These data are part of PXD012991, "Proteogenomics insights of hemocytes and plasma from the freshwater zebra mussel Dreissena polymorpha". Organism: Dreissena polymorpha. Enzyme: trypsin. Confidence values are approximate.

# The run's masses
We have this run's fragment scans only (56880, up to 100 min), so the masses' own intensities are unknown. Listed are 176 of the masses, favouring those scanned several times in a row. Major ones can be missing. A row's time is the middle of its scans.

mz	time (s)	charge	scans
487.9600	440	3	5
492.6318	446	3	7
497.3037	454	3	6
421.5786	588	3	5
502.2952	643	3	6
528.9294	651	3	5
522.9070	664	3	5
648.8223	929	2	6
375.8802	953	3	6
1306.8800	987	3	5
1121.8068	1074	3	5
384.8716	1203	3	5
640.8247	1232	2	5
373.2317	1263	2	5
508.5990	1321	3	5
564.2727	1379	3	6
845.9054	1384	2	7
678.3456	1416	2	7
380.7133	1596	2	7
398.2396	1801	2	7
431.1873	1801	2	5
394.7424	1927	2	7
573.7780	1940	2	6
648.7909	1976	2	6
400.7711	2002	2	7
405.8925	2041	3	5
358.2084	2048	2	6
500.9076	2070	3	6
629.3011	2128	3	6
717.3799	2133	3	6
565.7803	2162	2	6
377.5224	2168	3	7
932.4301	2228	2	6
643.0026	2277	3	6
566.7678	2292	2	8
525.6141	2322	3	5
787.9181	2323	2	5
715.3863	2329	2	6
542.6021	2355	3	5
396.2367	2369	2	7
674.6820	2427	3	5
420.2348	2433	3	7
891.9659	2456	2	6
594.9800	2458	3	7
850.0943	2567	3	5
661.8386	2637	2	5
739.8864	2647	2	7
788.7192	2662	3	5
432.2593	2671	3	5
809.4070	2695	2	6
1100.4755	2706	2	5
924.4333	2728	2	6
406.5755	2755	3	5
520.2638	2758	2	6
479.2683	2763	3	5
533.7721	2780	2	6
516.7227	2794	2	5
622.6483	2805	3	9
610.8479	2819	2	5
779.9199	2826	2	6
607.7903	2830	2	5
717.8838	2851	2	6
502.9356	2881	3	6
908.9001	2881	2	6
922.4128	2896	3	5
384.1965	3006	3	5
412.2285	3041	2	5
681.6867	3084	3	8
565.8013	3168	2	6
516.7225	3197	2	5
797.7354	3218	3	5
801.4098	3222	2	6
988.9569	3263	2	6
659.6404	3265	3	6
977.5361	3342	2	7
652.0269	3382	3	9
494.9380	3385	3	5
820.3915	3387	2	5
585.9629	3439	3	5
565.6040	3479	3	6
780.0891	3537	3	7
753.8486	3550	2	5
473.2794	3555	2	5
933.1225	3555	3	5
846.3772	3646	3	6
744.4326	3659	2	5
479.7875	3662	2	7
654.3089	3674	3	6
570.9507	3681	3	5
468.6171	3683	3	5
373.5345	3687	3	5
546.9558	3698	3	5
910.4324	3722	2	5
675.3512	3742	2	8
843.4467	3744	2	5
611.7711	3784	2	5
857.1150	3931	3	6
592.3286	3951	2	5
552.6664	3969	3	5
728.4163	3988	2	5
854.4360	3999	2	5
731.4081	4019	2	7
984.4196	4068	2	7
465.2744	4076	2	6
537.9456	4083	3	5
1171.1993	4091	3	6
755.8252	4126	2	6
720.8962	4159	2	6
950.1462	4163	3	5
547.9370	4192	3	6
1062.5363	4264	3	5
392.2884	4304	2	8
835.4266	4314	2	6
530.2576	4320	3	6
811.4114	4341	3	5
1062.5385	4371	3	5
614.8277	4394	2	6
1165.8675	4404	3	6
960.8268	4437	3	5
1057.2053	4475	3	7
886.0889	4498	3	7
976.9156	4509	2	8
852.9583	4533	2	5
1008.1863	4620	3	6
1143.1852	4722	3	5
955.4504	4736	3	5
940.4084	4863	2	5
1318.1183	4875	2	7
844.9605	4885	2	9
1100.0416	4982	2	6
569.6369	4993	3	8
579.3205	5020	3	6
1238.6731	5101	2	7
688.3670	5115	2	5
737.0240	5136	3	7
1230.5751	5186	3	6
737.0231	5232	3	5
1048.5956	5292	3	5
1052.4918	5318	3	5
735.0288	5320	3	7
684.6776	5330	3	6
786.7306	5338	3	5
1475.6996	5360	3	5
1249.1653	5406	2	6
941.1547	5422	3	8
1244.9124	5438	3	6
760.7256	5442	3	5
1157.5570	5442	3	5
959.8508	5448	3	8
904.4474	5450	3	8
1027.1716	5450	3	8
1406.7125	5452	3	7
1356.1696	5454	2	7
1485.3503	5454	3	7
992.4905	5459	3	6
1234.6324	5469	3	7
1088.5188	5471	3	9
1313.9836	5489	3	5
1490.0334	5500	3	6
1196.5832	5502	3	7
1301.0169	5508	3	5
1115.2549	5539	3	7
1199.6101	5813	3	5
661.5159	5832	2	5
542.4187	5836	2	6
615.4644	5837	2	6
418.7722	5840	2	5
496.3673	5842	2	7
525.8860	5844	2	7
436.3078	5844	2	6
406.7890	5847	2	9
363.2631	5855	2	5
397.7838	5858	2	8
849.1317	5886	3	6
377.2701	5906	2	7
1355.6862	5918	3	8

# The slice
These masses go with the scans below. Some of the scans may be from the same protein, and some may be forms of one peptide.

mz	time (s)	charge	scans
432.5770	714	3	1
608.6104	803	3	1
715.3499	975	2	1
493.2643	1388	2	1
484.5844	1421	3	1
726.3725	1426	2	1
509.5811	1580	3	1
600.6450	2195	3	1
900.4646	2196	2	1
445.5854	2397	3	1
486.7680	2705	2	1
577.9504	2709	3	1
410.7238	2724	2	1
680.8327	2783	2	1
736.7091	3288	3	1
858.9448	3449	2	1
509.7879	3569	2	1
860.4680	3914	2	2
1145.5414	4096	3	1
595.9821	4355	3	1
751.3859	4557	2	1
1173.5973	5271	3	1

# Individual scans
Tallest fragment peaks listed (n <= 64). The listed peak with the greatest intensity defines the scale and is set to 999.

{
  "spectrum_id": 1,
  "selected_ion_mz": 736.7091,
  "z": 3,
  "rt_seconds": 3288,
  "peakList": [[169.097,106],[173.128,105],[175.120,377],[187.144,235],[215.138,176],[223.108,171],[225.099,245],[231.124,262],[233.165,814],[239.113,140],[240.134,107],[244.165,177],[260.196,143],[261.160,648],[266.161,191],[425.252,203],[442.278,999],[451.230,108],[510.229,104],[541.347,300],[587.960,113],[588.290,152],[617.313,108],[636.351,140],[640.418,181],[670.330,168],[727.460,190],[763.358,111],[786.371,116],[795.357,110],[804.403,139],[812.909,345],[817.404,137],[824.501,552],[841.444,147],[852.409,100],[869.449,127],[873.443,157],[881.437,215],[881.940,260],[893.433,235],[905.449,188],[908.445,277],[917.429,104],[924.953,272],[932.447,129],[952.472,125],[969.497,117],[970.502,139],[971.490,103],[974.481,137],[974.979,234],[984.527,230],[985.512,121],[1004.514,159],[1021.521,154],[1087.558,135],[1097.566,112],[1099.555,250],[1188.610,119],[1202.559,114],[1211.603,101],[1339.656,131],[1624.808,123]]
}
Fragment ions: y2 +IK (260.196) | y6 (841.444) | y7 +Q (969.497) | y8 +Q (1097.566) | y9 +N (1211.603) | y10 +Q (1339.656) | y10^2+ (670.330) | y13 +GLD (1624.808) | y13^2+ (812.909) | y14^2+ +H (881.437) | y15^2+ +S (924.953) | y16^2+ +V (974.481) | b2 +LF (261.160) | b8 (869.449) | b15^2+ (893.433) | b16^2+ +Y (974.979) | y7-17 (952.472) | y13-17^2+ (804.403) | a2 (233.165) | y14^2+ 13C (881.940) | y7 13C (970.502)
Putative peptide: LFVSHGLDQNQQFRDYIK
Confidence in the match: 0.99
Also possible: none

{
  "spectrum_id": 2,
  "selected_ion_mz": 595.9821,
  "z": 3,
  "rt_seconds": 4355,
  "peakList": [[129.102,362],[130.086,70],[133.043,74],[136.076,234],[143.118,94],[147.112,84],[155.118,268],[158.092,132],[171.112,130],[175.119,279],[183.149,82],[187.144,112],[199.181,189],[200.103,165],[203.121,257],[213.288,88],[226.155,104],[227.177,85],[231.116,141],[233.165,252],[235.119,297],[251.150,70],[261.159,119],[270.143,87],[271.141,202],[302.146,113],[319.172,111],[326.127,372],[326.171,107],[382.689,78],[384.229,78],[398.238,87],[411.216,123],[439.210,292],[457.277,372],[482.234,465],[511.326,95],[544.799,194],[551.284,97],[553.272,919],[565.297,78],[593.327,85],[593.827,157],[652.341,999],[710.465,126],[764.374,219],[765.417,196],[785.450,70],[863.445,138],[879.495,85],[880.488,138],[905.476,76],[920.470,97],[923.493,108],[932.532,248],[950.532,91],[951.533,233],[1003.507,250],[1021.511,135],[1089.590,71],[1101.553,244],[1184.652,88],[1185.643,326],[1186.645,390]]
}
Fragment ions: y1 +R (175.119) | y3 +SG (319.172) | y4 +Y (482.234) | y5 +A (553.272) | y6 +V (652.341) | y7 +I (765.417) | y9 +GT (923.493) | b3 +MGH (326.127) | b4 +L (439.210) | b7 +PLD (764.374) | b7^2+ (382.689) | b8 +V (863.445) | b9 +G (920.470) | b10 +T (1021.511) | y1-17 (158.092) | y3-17 (302.146) | y9-18 (905.476) | b10-18 (1003.507) | a4 (411.216) | int. VA-28 (143.118) | int. VA (171.112) | int. HL (251.150) | int. PLD (326.171) | imm Y (136.076)
Putative peptide: MGHLPLDVGTIVAYSGR
Confidence in the match: 0.99
Also possible: none

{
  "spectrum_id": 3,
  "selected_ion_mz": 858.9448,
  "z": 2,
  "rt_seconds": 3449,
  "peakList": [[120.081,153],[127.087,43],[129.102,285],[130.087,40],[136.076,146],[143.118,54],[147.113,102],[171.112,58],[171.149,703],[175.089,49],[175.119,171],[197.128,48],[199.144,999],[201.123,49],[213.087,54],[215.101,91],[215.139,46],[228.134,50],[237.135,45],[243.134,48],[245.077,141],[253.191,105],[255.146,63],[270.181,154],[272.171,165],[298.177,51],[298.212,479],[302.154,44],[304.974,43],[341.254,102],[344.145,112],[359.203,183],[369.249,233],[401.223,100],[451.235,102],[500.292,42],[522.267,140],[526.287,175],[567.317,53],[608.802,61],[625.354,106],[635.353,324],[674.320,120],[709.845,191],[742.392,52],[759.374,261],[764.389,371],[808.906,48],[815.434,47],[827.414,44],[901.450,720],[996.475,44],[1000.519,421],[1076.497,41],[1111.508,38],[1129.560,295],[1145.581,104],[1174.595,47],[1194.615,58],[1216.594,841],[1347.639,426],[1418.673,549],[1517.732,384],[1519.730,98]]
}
Fragment ions: y1 +R (175.119) | y2 +P (272.171) | y3 +S (359.203) | y4 +Y (522.267) | y5 +L (635.353) | y6 +E (764.389) | y7 +H (901.450) | y7^2+ (451.235) | y8 +V (1000.519) | y9 +E (1129.560) | y10 +S (1216.594) | y10^2+ (608.802) | y11 +M (1347.639) | y11^2+ (674.320) | y12 +A (1418.673) | y12^2+ (709.845) | y13 +V (1517.732) | y13^2+ (759.374) | y14^2+ +V (808.906) | b2 +VV (199.144) | b3 +V (298.212) | b4 +A (369.249) | b5 +M (500.292) | b8 +SEV (815.434) | b11 +HEL (1194.615) | y2-17 (255.146) | a2 (171.149) | a4 (341.254) | int. VA-28 (143.118) | int. VA (171.112) | int. EL-28 (215.139) | int. VH (237.135) | int. EL (243.134) | int. VVA (270.181) | int. VAM (302.154) | int. VVAM (401.223) | imm Y (136.076)
Putative peptide: VVVAMSEVHELYSPR selected as M+1
Confidence in the match: 0.99
Also possible: none

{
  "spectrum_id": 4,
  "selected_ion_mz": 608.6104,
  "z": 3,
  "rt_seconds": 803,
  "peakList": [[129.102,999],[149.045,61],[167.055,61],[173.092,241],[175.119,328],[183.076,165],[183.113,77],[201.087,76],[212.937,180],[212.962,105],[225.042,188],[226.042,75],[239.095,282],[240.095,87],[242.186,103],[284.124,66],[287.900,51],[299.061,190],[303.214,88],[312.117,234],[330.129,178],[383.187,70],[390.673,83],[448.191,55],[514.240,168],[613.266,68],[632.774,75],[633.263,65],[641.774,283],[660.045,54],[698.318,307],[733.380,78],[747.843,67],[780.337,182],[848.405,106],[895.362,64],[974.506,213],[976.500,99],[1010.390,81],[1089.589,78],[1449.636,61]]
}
Fragment ions: y1 +R (175.119) | y4 +SHD (514.240) | y6 +HE (780.337) | y6^2+ (390.673) | y7 +D (895.362) | y8 +D (1010.390) | y10^2+ +SK (613.266) | y11^2+ +G (641.774) | y12^2+ +L (698.318) | y13^2+ +V (747.843) | b2 +EA (201.087) | b3 +E (330.129) | y11-18^2+ (632.774) | y11-17^2+ (633.263) | b2-18 (183.076) | b3-18 (312.117) | a2 (173.092)
Putative peptide: EAEVLGSKDDHESHDR
Confidence in the match: 0.99
Also possible: none

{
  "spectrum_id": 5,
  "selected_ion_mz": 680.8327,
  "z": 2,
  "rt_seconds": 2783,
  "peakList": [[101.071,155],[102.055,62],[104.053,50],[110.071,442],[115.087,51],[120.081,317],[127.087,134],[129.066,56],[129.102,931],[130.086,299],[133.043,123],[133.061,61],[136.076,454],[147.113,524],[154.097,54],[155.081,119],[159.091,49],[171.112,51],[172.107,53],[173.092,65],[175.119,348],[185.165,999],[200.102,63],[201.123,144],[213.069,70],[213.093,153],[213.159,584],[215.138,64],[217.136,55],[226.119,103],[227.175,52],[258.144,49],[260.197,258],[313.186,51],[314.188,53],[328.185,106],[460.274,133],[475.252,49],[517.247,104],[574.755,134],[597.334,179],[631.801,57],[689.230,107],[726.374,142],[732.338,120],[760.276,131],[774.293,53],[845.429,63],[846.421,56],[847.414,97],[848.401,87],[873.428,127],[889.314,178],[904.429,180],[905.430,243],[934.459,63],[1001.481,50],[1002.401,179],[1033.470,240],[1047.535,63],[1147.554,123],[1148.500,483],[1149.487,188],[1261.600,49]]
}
Fragment ions: y1 +K (147.113) | y2 +L (260.197) | y4 +AE (460.274) | y5 +H (597.334) | y6 +E (726.374) | y8 +C[Carbamidomethyl]F (1033.470) | y8^2+ (517.247) | y9 +D (1148.500) | y9^2+ (574.755) | y10 +L (1261.600) | b2 +VL (213.159) | b3 +D (328.185) | y1-18 (129.102) | y1-17 (130.086) | a2 (185.165) | imm E (102.055) | imm H (110.071) | imm F (120.081) | imm C(cam) (133.043)
Putative peptide: VLDC[Carbamidomethyl]FEHAELK
Confidence in the match: 0.99
Also possible: none

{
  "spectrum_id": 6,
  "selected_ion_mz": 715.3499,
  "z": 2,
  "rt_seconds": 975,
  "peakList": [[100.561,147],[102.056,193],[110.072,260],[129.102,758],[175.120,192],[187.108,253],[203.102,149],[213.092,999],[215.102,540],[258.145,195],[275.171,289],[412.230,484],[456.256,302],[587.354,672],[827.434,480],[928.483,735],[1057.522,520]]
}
Fragment ions: y2 +QK (275.171) | y3 +H (412.230) | y7 (827.434) | y8 +T (928.483) | y9 +E (1057.522) | b2 +VD (215.102) | y1-18 (129.102) | y2-17 (258.145) | a2 (187.108) | int. TT (203.102) | imm E (102.056) | imm H (110.072)
Putative peptide: VDGTETTSNLHQK
Confidence in the match: 0.99
Also possible: none

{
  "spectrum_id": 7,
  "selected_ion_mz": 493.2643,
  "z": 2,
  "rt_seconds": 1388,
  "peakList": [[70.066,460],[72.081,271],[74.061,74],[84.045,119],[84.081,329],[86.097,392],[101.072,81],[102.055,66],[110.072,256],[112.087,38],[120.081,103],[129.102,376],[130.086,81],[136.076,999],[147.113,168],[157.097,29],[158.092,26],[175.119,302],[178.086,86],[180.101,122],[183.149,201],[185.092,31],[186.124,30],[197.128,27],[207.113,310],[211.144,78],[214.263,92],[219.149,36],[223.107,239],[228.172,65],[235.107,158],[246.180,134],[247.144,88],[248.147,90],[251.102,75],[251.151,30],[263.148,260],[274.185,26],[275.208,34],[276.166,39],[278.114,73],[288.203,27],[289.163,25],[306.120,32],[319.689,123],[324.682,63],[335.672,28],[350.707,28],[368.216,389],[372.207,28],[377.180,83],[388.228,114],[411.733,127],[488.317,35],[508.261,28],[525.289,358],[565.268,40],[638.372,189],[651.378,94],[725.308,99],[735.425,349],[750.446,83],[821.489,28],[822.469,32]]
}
Fragment ions: y1 +R (175.119) | y2 +V (274.185) | y3 +N (388.228) | y4 +H (525.289) | y4^2+ (263.148) | y5 +L (638.372) | y5^2+ (319.689) | y6 +P (735.425) | y6^2+ (368.216) | y7^2+ +S (411.733) | b2 +YS (251.102) | y1-17 (158.092) | y4-17 (508.261) | a2 (223.107) | int. SP-28 (157.097) | int. PL-28 (183.149) | int. SP (185.092) | int. PL (211.144) | int. LH (251.151) | imm P (70.066) | imm V (72.081) | imm L/I (86.097) | imm H (110.072) | imm R-17 (112.087) | imm Y (136.076)
Putative peptide: YSPLHNVR
Confidence in the match: 0.99
Also possible: none

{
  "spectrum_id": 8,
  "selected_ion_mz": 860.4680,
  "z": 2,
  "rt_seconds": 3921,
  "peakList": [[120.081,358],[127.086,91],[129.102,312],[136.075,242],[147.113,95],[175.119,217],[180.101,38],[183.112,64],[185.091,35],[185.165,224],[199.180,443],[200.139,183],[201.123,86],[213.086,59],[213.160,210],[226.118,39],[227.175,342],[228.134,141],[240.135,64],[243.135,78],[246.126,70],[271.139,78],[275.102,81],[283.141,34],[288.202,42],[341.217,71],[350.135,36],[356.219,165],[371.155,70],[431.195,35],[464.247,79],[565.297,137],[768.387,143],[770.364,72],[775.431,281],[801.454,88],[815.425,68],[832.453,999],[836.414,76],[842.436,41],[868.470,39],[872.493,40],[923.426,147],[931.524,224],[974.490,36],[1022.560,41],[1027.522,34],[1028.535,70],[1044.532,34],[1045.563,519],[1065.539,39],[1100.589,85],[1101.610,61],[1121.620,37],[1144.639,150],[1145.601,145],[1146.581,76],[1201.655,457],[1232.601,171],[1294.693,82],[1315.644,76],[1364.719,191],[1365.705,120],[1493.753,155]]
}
Fragment ions: y1 +R (175.119) | y4 +STT (464.247) | y5 +T (565.297) | y7 +PI (775.431) | y8 +G (832.453) | y9 +V (931.524) | y10 +N (1045.563) | y11 +V (1144.639) | y12 +G (1201.655) | y13 +Y (1364.719) | y14 +E (1493.753) | b2 +LI (227.175) | b3 +E (356.219) | y8-17 (815.425) | y10-17 (1028.535) | a2 (199.180) | int. IE (243.135) | int. GVN (271.139) | int. EYG (350.135) | imm Y (136.075)
Putative peptide: LIEYGVNVGPITSTTR
Confidence in the match: 0.99
Also possible: none

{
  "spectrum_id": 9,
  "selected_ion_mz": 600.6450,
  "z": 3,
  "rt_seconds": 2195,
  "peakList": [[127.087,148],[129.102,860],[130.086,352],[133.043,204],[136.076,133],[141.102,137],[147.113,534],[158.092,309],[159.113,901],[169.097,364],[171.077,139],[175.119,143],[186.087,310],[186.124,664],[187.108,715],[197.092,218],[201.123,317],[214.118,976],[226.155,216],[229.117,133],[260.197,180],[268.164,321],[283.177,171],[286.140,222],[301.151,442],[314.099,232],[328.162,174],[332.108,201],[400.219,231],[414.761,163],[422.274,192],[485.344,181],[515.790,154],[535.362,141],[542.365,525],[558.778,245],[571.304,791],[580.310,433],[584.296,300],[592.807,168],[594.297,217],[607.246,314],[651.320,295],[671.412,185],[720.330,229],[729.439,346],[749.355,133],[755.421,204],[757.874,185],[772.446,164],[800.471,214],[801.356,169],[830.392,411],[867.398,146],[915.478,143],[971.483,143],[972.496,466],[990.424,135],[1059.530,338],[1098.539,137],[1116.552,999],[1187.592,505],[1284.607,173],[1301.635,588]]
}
Fragment ions: y1 +K (147.113) | y2 +L (260.197) | y4 +PK (485.344) | y5 +G (542.365) | y6 +E (671.412) | y8 +DE (915.478) | y9 +G (972.496) | y10 +S (1059.530) | y11 +G (1116.552) | y11^2+ (558.778) | y12 +A (1187.592) | y12^2+ (594.297) | y13 +N (1301.635) | y13^2+ (651.320) | y15^2+ +NV (757.874) | b2 +VS (187.108) | b4 +VN (400.219) | y1-18 (129.102) | y1-17 (130.086) | y11-18 (1098.539) | y13-17 (1284.607) | y15-17^2+ (749.355) | b2-18 (169.097) | b3-18 (268.164) | a2 (159.113) | int. NA-28 (158.092) | int. NA (186.087) | int. VN-28 (186.124) | int. VN (214.118) | int. PK (226.155) | int. GPK (283.177) | int. SVN (301.151) | int. NVN (328.162)
Putative peptide: VSVNVNAGSGDEEGPKLK
Confidence in the match: 0.99
Also possible: none

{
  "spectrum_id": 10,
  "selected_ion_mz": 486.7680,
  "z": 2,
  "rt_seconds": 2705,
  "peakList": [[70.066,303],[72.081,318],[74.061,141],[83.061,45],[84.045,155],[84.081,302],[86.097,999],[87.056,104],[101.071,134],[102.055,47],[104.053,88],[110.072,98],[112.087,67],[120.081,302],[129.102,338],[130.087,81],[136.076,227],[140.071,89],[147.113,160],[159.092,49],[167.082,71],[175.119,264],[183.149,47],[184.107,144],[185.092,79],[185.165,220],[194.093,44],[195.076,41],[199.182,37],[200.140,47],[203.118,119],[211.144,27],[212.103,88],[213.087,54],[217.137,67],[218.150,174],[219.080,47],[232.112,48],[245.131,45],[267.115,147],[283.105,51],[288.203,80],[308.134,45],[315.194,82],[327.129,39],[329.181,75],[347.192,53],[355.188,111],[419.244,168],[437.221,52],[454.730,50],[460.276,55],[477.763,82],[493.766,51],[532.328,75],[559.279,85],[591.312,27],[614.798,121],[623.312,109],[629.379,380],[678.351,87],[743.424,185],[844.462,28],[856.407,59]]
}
Fragment ions: y1 +R (175.119) | y2 +I (288.203) | y3 +M (419.244) | y4 +L (532.328) | y5 +P (629.379) | y5^2+ (315.194) | y6 +N (743.424) | y7 +T (844.462) | b2-18 (212.103) | b2-17 (213.087) | b3-17 (327.129) | a1 (101.071) | precursor-18^2+ (477.763) | imm P (70.066) | imm T (74.061) | imm Q-17 (84.045) | imm L/I (86.097) | imm N (87.056) | imm M (104.053) | imm R-17 (112.087)
Putative peptide: QTNPLMIR
Confidence in the match: 0.99
Also possible: none

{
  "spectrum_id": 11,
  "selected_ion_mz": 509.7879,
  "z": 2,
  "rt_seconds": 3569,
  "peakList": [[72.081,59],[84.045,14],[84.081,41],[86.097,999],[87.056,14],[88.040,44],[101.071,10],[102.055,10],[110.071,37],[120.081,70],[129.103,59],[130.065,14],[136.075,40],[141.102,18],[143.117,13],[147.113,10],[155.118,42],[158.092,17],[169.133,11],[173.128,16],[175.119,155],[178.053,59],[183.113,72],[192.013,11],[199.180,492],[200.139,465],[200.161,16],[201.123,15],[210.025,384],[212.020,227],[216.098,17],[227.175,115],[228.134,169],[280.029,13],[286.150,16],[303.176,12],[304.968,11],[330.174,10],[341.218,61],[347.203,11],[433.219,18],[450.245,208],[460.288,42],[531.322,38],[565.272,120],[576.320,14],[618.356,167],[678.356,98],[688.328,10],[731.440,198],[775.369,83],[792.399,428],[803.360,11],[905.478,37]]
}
Fragment ions: y1 +R (175.119) | y2 +Q (303.176) | y3 +F (450.245) | y4 +D (565.272) | y5 +I (678.356) | y6 +N (792.399) | y7 +I (905.478) | b2 +LI (227.175) | b3 +N (341.218) | y1-17 (158.092) | y2-17 (286.150) | y3-17 (433.219) | y6-17 (775.369) | a2 (199.180) | int. IN-28 (200.139) | int. IN (228.134) | imm Q-17 (84.045) | imm L/I (86.097) | imm N (87.056) | imm D (88.040) | imm Q (101.071) | imm F (120.081)
Putative peptide: LINIDFQR
Confidence in the match: 0.99
Also possible: none

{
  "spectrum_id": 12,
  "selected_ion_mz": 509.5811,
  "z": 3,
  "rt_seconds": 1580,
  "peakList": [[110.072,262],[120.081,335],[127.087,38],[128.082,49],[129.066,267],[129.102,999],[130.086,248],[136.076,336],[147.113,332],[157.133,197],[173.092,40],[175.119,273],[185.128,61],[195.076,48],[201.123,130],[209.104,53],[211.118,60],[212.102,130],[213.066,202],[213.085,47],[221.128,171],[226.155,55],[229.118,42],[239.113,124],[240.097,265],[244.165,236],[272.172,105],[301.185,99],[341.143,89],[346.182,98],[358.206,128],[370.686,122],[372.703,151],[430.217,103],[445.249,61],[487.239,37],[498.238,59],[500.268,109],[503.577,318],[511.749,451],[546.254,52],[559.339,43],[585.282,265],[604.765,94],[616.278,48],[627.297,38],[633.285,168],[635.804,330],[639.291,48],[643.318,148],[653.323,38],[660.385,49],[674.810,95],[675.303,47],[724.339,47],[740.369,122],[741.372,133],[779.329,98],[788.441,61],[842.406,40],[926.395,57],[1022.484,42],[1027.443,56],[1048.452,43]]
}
Fragment ions: y1 +K (147.113) | y2 +P (244.165) | y3 +G (301.185) | y4 +G (358.206) | y7^2+ +RTE (372.703) | y8^2+ +D (430.217) | y9 +Y (1022.484) | y9^2+ (511.749) | y10^2+ +F (585.282) | y11^2+ +T (635.804) | y1-18 (129.102) | y1-17 (130.086) | y2-18 (226.155) | y8-17 (842.406) | y11-17^2+ (627.297) | b2-18 (239.113) | b2-17 (240.097) | b3-17 (341.143) | b10-18^2+ (604.765) | b11-18^2+ (633.285) | precursor-18^3+ (503.577) | int. GGP (212.102) | imm F (120.081) | imm Y (136.076)
Putative peptide: QQTFYDRTEGGPK
Confidence in the match: 0.99
Also possible: none

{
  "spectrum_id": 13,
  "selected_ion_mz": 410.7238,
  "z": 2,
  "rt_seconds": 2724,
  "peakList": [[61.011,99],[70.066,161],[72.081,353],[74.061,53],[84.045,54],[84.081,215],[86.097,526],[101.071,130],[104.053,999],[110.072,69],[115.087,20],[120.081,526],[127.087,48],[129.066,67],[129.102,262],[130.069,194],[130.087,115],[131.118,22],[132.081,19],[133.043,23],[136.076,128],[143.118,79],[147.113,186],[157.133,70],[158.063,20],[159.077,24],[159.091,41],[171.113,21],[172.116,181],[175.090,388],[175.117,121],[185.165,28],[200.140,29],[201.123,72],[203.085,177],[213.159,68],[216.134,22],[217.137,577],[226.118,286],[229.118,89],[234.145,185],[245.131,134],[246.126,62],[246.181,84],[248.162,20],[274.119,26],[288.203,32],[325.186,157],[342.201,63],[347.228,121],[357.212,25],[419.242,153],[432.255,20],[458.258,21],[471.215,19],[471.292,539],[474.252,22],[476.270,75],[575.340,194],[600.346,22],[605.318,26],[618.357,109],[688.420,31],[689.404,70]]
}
Fragment ions: y1 +K (147.113) | y2 +V (246.181) | y4 +PQ (471.292) | y5 +F (618.357) | y6 +A (689.404) | b2 +MA (203.085) | y1-18 (129.102) | y1-17 (130.087) | y3-17 (357.212) | a2 (175.090) | int. PQ (226.118) | int. FP (245.131) | int. PQV (325.186) | imm P (70.066) | imm V (72.081) | imm Q-17 (84.045) | imm K-17 (84.081) | imm Q (101.071) | imm M (104.053) | imm F (120.081)
Putative peptide: MAFPQVK
Confidence in the match: 0.95
Also possible: none

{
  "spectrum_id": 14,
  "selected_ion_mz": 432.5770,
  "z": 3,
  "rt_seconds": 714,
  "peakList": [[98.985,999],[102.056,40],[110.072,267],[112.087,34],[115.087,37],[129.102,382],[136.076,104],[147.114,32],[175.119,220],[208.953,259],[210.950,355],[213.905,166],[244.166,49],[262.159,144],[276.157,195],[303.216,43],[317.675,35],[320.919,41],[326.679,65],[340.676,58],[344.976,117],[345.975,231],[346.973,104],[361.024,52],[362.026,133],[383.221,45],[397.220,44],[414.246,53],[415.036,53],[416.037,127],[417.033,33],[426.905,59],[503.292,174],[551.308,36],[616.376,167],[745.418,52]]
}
Fragment ions: y1 +R (175.119) | y4 +NTI (503.292) | y5 +L (616.376) | y6 +E (745.418) | b3 +RKE (414.246) | b4 +H (551.308) | b4^2+ (276.157) | b5^2+ +E (340.676) | b6^2+ +L (397.220) | precursor-17^3+ (426.905) | imm E (102.056) | imm H (110.072) | imm R-17 (112.087)
Putative peptide: RKEHELNTIR
Confidence in the match: 0.99
Also possible: none

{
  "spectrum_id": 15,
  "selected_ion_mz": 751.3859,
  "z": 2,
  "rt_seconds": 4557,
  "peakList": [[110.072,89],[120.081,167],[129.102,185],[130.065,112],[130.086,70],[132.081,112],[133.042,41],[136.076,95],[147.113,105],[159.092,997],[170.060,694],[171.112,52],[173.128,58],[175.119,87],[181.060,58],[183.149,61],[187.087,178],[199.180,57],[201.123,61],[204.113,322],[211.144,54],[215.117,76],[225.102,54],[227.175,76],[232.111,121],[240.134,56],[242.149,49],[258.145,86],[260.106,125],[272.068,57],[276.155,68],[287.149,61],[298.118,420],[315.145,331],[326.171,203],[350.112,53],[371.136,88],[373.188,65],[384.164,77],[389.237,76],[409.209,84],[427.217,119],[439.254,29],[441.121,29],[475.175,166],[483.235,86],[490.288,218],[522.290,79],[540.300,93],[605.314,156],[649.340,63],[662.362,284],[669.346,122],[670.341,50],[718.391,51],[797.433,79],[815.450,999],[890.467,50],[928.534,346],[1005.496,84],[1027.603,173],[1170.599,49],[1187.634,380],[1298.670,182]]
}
Fragment ions: y1 +K (147.113) | y2 +E (276.155) | y3 +L (389.237) | y4 +T (490.288) | y5 +D (605.314) | y6 +L (718.391) | y7 +P (815.450) | y8 +L (928.534) | y9 +V (1027.603) | y10 +C[Carbamidomethyl] (1187.634) | b2 +WQ (315.145) | b3 +C[Carbamidomethyl] (475.175) | y1-18 (129.102) | y1-17 (130.086) | y2-18 (258.145) | y7-18 (797.433) | y10-17 (1170.599) | y11-17 (1298.670) | y11-18^2+ (649.340) | b2-17 (298.118) | a2 (287.149) | int. LP-28 (183.149) | int. LP (211.144) | int. C[Carbamidomethyl]V-28 (232.111) | int. C[Carbamidomethyl]V (260.106) | int. PLD (326.171) | int. C[Carbamidomethyl]VL (373.188) | int. PLDT (427.217) | int. LPLD (439.254) | int. PLDTL (540.300) | int. PLDTLE (669.346) | imm C(cam) (133.042) | imm W (159.092)
Putative peptide: WQC[Carbamidomethyl]VLPLDTLEK
Confidence in the match: 0.90
Also possible: none

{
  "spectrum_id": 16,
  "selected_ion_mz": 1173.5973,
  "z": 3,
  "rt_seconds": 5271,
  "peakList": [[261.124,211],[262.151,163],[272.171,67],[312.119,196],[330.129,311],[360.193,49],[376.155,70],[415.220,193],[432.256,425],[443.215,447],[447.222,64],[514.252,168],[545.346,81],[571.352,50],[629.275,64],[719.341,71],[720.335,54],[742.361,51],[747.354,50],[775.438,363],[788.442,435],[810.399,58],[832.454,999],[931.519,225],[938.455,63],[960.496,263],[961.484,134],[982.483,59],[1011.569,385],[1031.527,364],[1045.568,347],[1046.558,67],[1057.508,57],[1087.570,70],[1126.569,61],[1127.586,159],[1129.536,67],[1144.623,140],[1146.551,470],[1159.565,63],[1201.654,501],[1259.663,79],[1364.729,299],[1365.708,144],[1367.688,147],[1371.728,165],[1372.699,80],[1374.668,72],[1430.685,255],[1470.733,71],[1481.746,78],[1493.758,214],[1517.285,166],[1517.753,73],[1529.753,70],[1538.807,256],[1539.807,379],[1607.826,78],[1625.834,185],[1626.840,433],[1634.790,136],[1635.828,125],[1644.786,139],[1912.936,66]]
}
Fragment ions: y7 (775.438) | y8 +G (832.454) | y9 +V (931.519) | y10 +N (1045.568) | y11 +V (1144.623) | y12 +G (1201.654) | y13 +Y (1364.729) | y14 +E (1493.758) | b16 (1912.936) | b19^2+ +IEY (1159.565) | b24^2+ (1372.699) | y3-17 (360.193) | y4-17 (447.222) | y11-17 (1127.586) | y28-17^2+ (1607.826) | b13-17^2+ (720.335)
Putative peptide: ATDIADLNDEELREK[hydroxyisobutyryl]LIEYGVNVGPITSTTR
Confidence in the match: 0.35
Also possible: none

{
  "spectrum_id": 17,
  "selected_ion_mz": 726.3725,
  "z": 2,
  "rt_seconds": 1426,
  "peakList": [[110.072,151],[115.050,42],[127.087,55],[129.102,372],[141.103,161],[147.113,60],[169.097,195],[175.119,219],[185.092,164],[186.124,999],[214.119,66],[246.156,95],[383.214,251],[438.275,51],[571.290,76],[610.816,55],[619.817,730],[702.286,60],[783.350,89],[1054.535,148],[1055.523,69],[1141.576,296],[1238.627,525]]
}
Fragment ions: y1 +K (147.113) | y3 +YK (438.275) | y9 (1054.535) | y10 +S (1141.576) | y10^2+ (571.290) | y11 +P (1238.627) | y11^2+ (619.817) | b2 +NV (214.119) | y1-18 (129.102) | y11-18^2+ (610.816) | a2 (186.124) | int. PS (185.092)
Putative peptide: NVPSGTEETVYKK
Confidence in the match: 0.90
Also possible: none

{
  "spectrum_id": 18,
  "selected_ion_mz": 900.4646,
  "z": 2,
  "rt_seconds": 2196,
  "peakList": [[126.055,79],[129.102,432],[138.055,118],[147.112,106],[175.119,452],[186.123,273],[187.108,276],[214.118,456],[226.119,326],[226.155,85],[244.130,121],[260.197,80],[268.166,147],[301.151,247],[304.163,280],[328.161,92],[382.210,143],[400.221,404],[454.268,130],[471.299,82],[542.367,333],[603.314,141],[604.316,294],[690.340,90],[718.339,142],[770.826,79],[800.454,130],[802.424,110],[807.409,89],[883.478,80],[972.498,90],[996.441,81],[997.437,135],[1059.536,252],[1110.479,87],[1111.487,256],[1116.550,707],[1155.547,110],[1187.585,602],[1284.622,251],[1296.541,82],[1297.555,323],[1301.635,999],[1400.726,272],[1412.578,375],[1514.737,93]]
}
Same neutral mass as scan 9, at another charge and at about the same time. Shared peaks include scan 9's y1, y2, y5, y9, y10, y11, y12 and y13.
Fragment ions: y1 +K (147.112) | y2 +L (260.197) | y5 +GPK (542.367) | y7 +EE (800.454) | y9 +GD (972.498) | y10 +S (1059.536) | y11 +G (1116.550) | y12 +A (1187.585) | y13 +N (1301.635) | y14 +V (1400.726) | y15 +N (1514.737) | y16^2+ +V (807.409) | b2 +VS (187.108) | b4 +VN (400.221) | y1-18 (129.102) | y13-17 (1284.622) | b3-18 (268.166) | b4-18 (382.210) | b12-18 (1111.487) | b14-18 (1297.555) | int. VN-28 (186.123) | int. VN (214.118) | int. PK (226.155) | int. SVN (301.151) | int. NVN (328.161)
Putative peptide: VSVNVNAGSGDEEGPKLK
Confidence in the match: 0.99
Also possible: none

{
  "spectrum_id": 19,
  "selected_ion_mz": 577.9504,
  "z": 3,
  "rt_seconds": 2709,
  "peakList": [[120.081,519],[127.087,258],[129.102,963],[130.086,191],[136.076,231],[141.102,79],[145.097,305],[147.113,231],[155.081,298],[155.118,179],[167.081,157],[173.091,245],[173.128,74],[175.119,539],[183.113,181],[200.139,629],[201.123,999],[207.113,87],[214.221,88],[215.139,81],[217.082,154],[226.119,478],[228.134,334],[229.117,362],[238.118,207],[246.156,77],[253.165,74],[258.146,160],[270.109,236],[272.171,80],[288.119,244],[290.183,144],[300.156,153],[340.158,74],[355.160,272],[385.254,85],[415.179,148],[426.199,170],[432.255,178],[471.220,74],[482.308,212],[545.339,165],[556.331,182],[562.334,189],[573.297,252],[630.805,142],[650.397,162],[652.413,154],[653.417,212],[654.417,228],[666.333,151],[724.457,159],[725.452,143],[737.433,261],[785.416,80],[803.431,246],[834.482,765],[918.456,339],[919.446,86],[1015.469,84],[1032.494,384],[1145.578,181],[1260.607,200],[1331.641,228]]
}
Fragment ions: y1 +K (147.113) | y3 +RE (432.255) | y4 +L (545.339) | y6 +EE (803.431) | y7 +D (918.456) | y8 +N (1032.494) | y9 +L (1145.578) | y9^2+ (573.297) | y10 +D (1260.607) | y10^2+ (630.805) | y11 +A (1331.641) | y11^2+ (666.333) | b2 +AT (173.091) | b3 +D (288.119) | y1-18 (129.102) | y1-17 (130.086) | y2-18 (258.146) | y6-18 (785.416) | y8-17 (1015.469) | b2-18 (155.081) | b3-18 (270.109) | a2 (145.097) | int. DIA (300.156) | int. DIAD (415.179)
Putative peptide: ATDIADLNDEELREK
Confidence in the match: 0.99
Also possible: none

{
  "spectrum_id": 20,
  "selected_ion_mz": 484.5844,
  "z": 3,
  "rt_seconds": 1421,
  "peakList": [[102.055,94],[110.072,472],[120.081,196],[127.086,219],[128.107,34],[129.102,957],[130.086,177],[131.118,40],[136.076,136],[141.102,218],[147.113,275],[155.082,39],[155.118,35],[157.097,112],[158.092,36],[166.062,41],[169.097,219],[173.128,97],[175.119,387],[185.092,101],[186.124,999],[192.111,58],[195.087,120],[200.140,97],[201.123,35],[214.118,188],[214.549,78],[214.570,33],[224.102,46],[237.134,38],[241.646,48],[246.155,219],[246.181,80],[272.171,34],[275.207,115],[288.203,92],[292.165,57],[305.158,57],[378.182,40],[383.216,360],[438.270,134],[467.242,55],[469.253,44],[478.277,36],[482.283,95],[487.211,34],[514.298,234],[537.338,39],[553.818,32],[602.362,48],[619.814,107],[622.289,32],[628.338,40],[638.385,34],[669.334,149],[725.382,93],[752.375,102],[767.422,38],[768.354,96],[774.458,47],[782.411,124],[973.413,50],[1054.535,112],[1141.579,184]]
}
Same neutral mass as scan 17, at another charge and at about the same time. The peaks in common include scan 17's b2, y1, y3, y9, y10 and y11^2+.
Fragment ions: y1 +K (147.113) | y2 +K (275.207) | y3 +Y (438.270) | y4 +V (537.338) | y5 +T (638.385) | y6 +E (767.422) | y9 +GTE (1054.535) | y10 +S (1141.579) | y11^2+ +P (619.814) | b2 +NV (214.118) | y1-18 (129.102) | y1-17 (130.086) | a2 (186.124) | imm E (102.055) | imm Y (136.076)
Putative peptide: NVPSGTEETVYKK
Confidence in the match: 0.99
Also possible: none

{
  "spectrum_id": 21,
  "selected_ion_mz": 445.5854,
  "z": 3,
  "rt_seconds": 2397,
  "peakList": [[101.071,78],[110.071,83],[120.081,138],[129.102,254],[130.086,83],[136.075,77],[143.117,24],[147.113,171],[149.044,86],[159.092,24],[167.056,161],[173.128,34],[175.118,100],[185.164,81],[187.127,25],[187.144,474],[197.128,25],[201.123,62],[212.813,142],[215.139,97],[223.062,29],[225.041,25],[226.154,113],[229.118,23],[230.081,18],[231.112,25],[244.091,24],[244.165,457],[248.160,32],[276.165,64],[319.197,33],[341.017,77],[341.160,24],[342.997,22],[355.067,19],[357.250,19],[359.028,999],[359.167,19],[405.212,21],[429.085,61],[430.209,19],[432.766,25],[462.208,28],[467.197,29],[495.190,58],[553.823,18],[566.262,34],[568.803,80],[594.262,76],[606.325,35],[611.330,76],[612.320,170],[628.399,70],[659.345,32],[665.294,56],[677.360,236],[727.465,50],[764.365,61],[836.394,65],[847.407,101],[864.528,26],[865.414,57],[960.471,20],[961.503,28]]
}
Fragment ions: y1 +K (147.113) | y2 +P (244.165) | y3 +L (357.250) | y6 +AVT (628.399) | y7 +V (727.465) | y8 +H (864.528) | y8^2+ (432.766) | y10^2+ +QN (553.823) | y11^2+ +D (611.330) | b2 +ID (229.118) | y1-18 (129.102) | y1-17 (130.086) | y2-18 (226.154) | a2 (201.123) | int. DQNH (495.190) | imm Q (101.071) | imm H (110.071)
Putative peptide: IDQNHVAVTLPK
Confidence in the match: 0.99
Also possible: none

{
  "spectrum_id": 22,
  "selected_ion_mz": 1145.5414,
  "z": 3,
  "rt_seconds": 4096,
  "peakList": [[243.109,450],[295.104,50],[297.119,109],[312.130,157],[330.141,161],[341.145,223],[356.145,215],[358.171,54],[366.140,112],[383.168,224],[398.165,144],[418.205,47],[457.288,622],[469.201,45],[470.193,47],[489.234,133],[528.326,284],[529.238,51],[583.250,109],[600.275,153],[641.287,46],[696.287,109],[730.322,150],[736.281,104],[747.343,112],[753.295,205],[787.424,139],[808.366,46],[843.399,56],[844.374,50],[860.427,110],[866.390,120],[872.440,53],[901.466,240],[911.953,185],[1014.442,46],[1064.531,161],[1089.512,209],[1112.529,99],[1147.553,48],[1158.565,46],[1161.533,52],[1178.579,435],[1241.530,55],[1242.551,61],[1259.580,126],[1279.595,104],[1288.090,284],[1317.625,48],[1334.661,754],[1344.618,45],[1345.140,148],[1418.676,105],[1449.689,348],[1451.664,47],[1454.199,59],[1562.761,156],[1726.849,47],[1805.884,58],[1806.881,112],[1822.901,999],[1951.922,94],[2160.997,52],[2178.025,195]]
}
Fragment ions: y4 (457.288) | y5 +A (528.326) | y7 +C[Carbamidomethyl]V (787.424) | y8 +N (901.466) | y9 +Y (1064.531) | y10 +N (1178.579) | y12 +GV (1334.661) | y13 +D (1449.689) | y14 +L (1562.761) | y16 +PY (1822.901) | y16^2+ (911.953) | y17 +E (1951.922) | y19 +PE (2178.025) | y19^2+ (1089.512) | y22^2+ +PEN (1259.580) | y23^2+ +G (1288.090) | b2 +NQ (243.109) | b3 +S (330.141) | b5 +AQ (529.238) | b6 +A (600.275) | b7 +F (747.343) | b8 +L (860.427) | y10-17 (1161.533) | y12-17 (1317.625) | y16-17 (1805.884) | y19-17 (2160.997) | y23-17^2+ (1279.595) | b3-18 (312.130) | b4-18 (383.168) | b6-17 (583.250) | b7-17 (730.322) | b8-17 (843.399) | int. PEN (341.145) | int. PEE (356.145) | int. SAQA (358.171) | int. GPEN (398.165) | int. AQAF (418.205) | int. PYLD (489.234) | int. PENPEE (696.287) | y16-17 13C (1806.881)
Putative peptide: NQSAQAFLGPENPEEPYLDGVNYNC[Carbamidomethyl]VAPGKR
Confidence in the match: 0.99
Also possible: none

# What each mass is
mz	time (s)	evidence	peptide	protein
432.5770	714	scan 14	RKEHELNTIR	SMC hinge domain-containing protein (A0A9D4GPU6)
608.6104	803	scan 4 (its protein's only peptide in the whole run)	EAEVLGSKDDHESHDR	ABC transporter domain-containing protein (A0A9D4HHF7) (rests on one peptide)
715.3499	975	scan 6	VDGTETTSNLHQK	Prolyl endopeptidase (A0A9D4S9Z4)
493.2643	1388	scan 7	YSPLHNVR	Prolyl endopeptidase (A0A9D4S9Z4)
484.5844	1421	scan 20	NVPSGTEETVYKK	LEM domain-containing protein (A0A9D4GS33)
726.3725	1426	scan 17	NVPSGTEETVYKK	LEM domain-containing protein (A0A9D4GS33)
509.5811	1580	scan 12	QQTFYDRTEGGPK	S-methyl-5'-thioadenosine phosphorylase (A0A9D4IHI9)
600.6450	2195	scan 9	VSVNVNAGSGDEEGPKLK	Uncharacterized protein (A0A9D4KM63)
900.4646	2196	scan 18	VSVNVNAGSGDEEGPKLK	Uncharacterized protein (A0A9D4KM63)
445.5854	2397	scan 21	IDQNHVAVTLPK	Uncharacterized protein (A0A9D4KM63)
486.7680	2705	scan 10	QTNPLMIR	Prolyl endopeptidase (A0A9D4S9Z4)
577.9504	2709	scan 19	ATDIADLNDEELREK	LEM domain-containing protein (A0A9D4GS33)
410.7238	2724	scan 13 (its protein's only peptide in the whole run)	MAFPQVK	Uncharacterized protein (A0A9D4RAD6) (rests on one peptide)
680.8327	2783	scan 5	VLDC[Carbamidomethyl]FEHAELK	Uncharacterized protein (A0A9D4KM63)
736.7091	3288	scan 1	LFVSHGLDQNQQFRDYIK	Uncharacterized protein (A0A9D4KM63)
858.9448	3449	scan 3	VVVAMSEVHELYSPR selected as M+1	Uncharacterized protein (A0A9D4KM63)
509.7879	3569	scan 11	LINIDFQR	Prolyl endopeptidase (A0A9D4S9Z4)
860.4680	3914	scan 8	LIEYGVNVGPITSTTR	LEM domain-containing protein (A0A9D4GS33)
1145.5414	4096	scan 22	NQSAQAFLGPENPEEPYLDGVNYNC[Carbamidomethyl]VAPGKR	SMC hinge domain-containing protein (A0A9D4GPU6)
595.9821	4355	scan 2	MGHLPLDVGTIVAYSGR	Prolyl endopeptidase (A0A9D4S9Z4)
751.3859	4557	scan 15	WQC[Carbamidomethyl]VLPLDTLEK	Uncharacterized protein (A0A9D4MBB1)
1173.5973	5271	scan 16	ATDIADLNDEELREK[hydroxyisobutyryl]LIEYGVNVGPITSTTR (only a guess)	LEM domain-containing protein (A0A9D4GS33), if the peptide is right

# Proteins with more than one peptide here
- Scans 1, 3, 5, 9, 18 and 21: 5 peptides of Uncharacterized protein (DPMN_115292, A0A9D4KM63). These scans cover residues 103-114, 210-238, 271-285 and 296-313 of its 319 residues.
- Scans 2, 6, 7, 10 and 11: 5 peptides of Prolyl endopeptidase (DPMN_021458, A0A9D4S9Z4). These scans cover residues 192-204, 308-315, 367-383, 609-616 and 660-667 of its 704 residues.
- Scans 8, 17, 19 and 20: 3 peptides of LEM domain-containing protein (DPMN_122197, A0A9D4GS33). These scans cover residues 2-32 and 127-139 of its 195 residues. Scan 16 may belong here too.
- Scans 14 and 22: 2 peptides of SMC hinge domain-containing protein (DPMN_121292, A0A9D4GPU6). These scans cover residues 659-668 and 1067-1097 of its 1217 residues.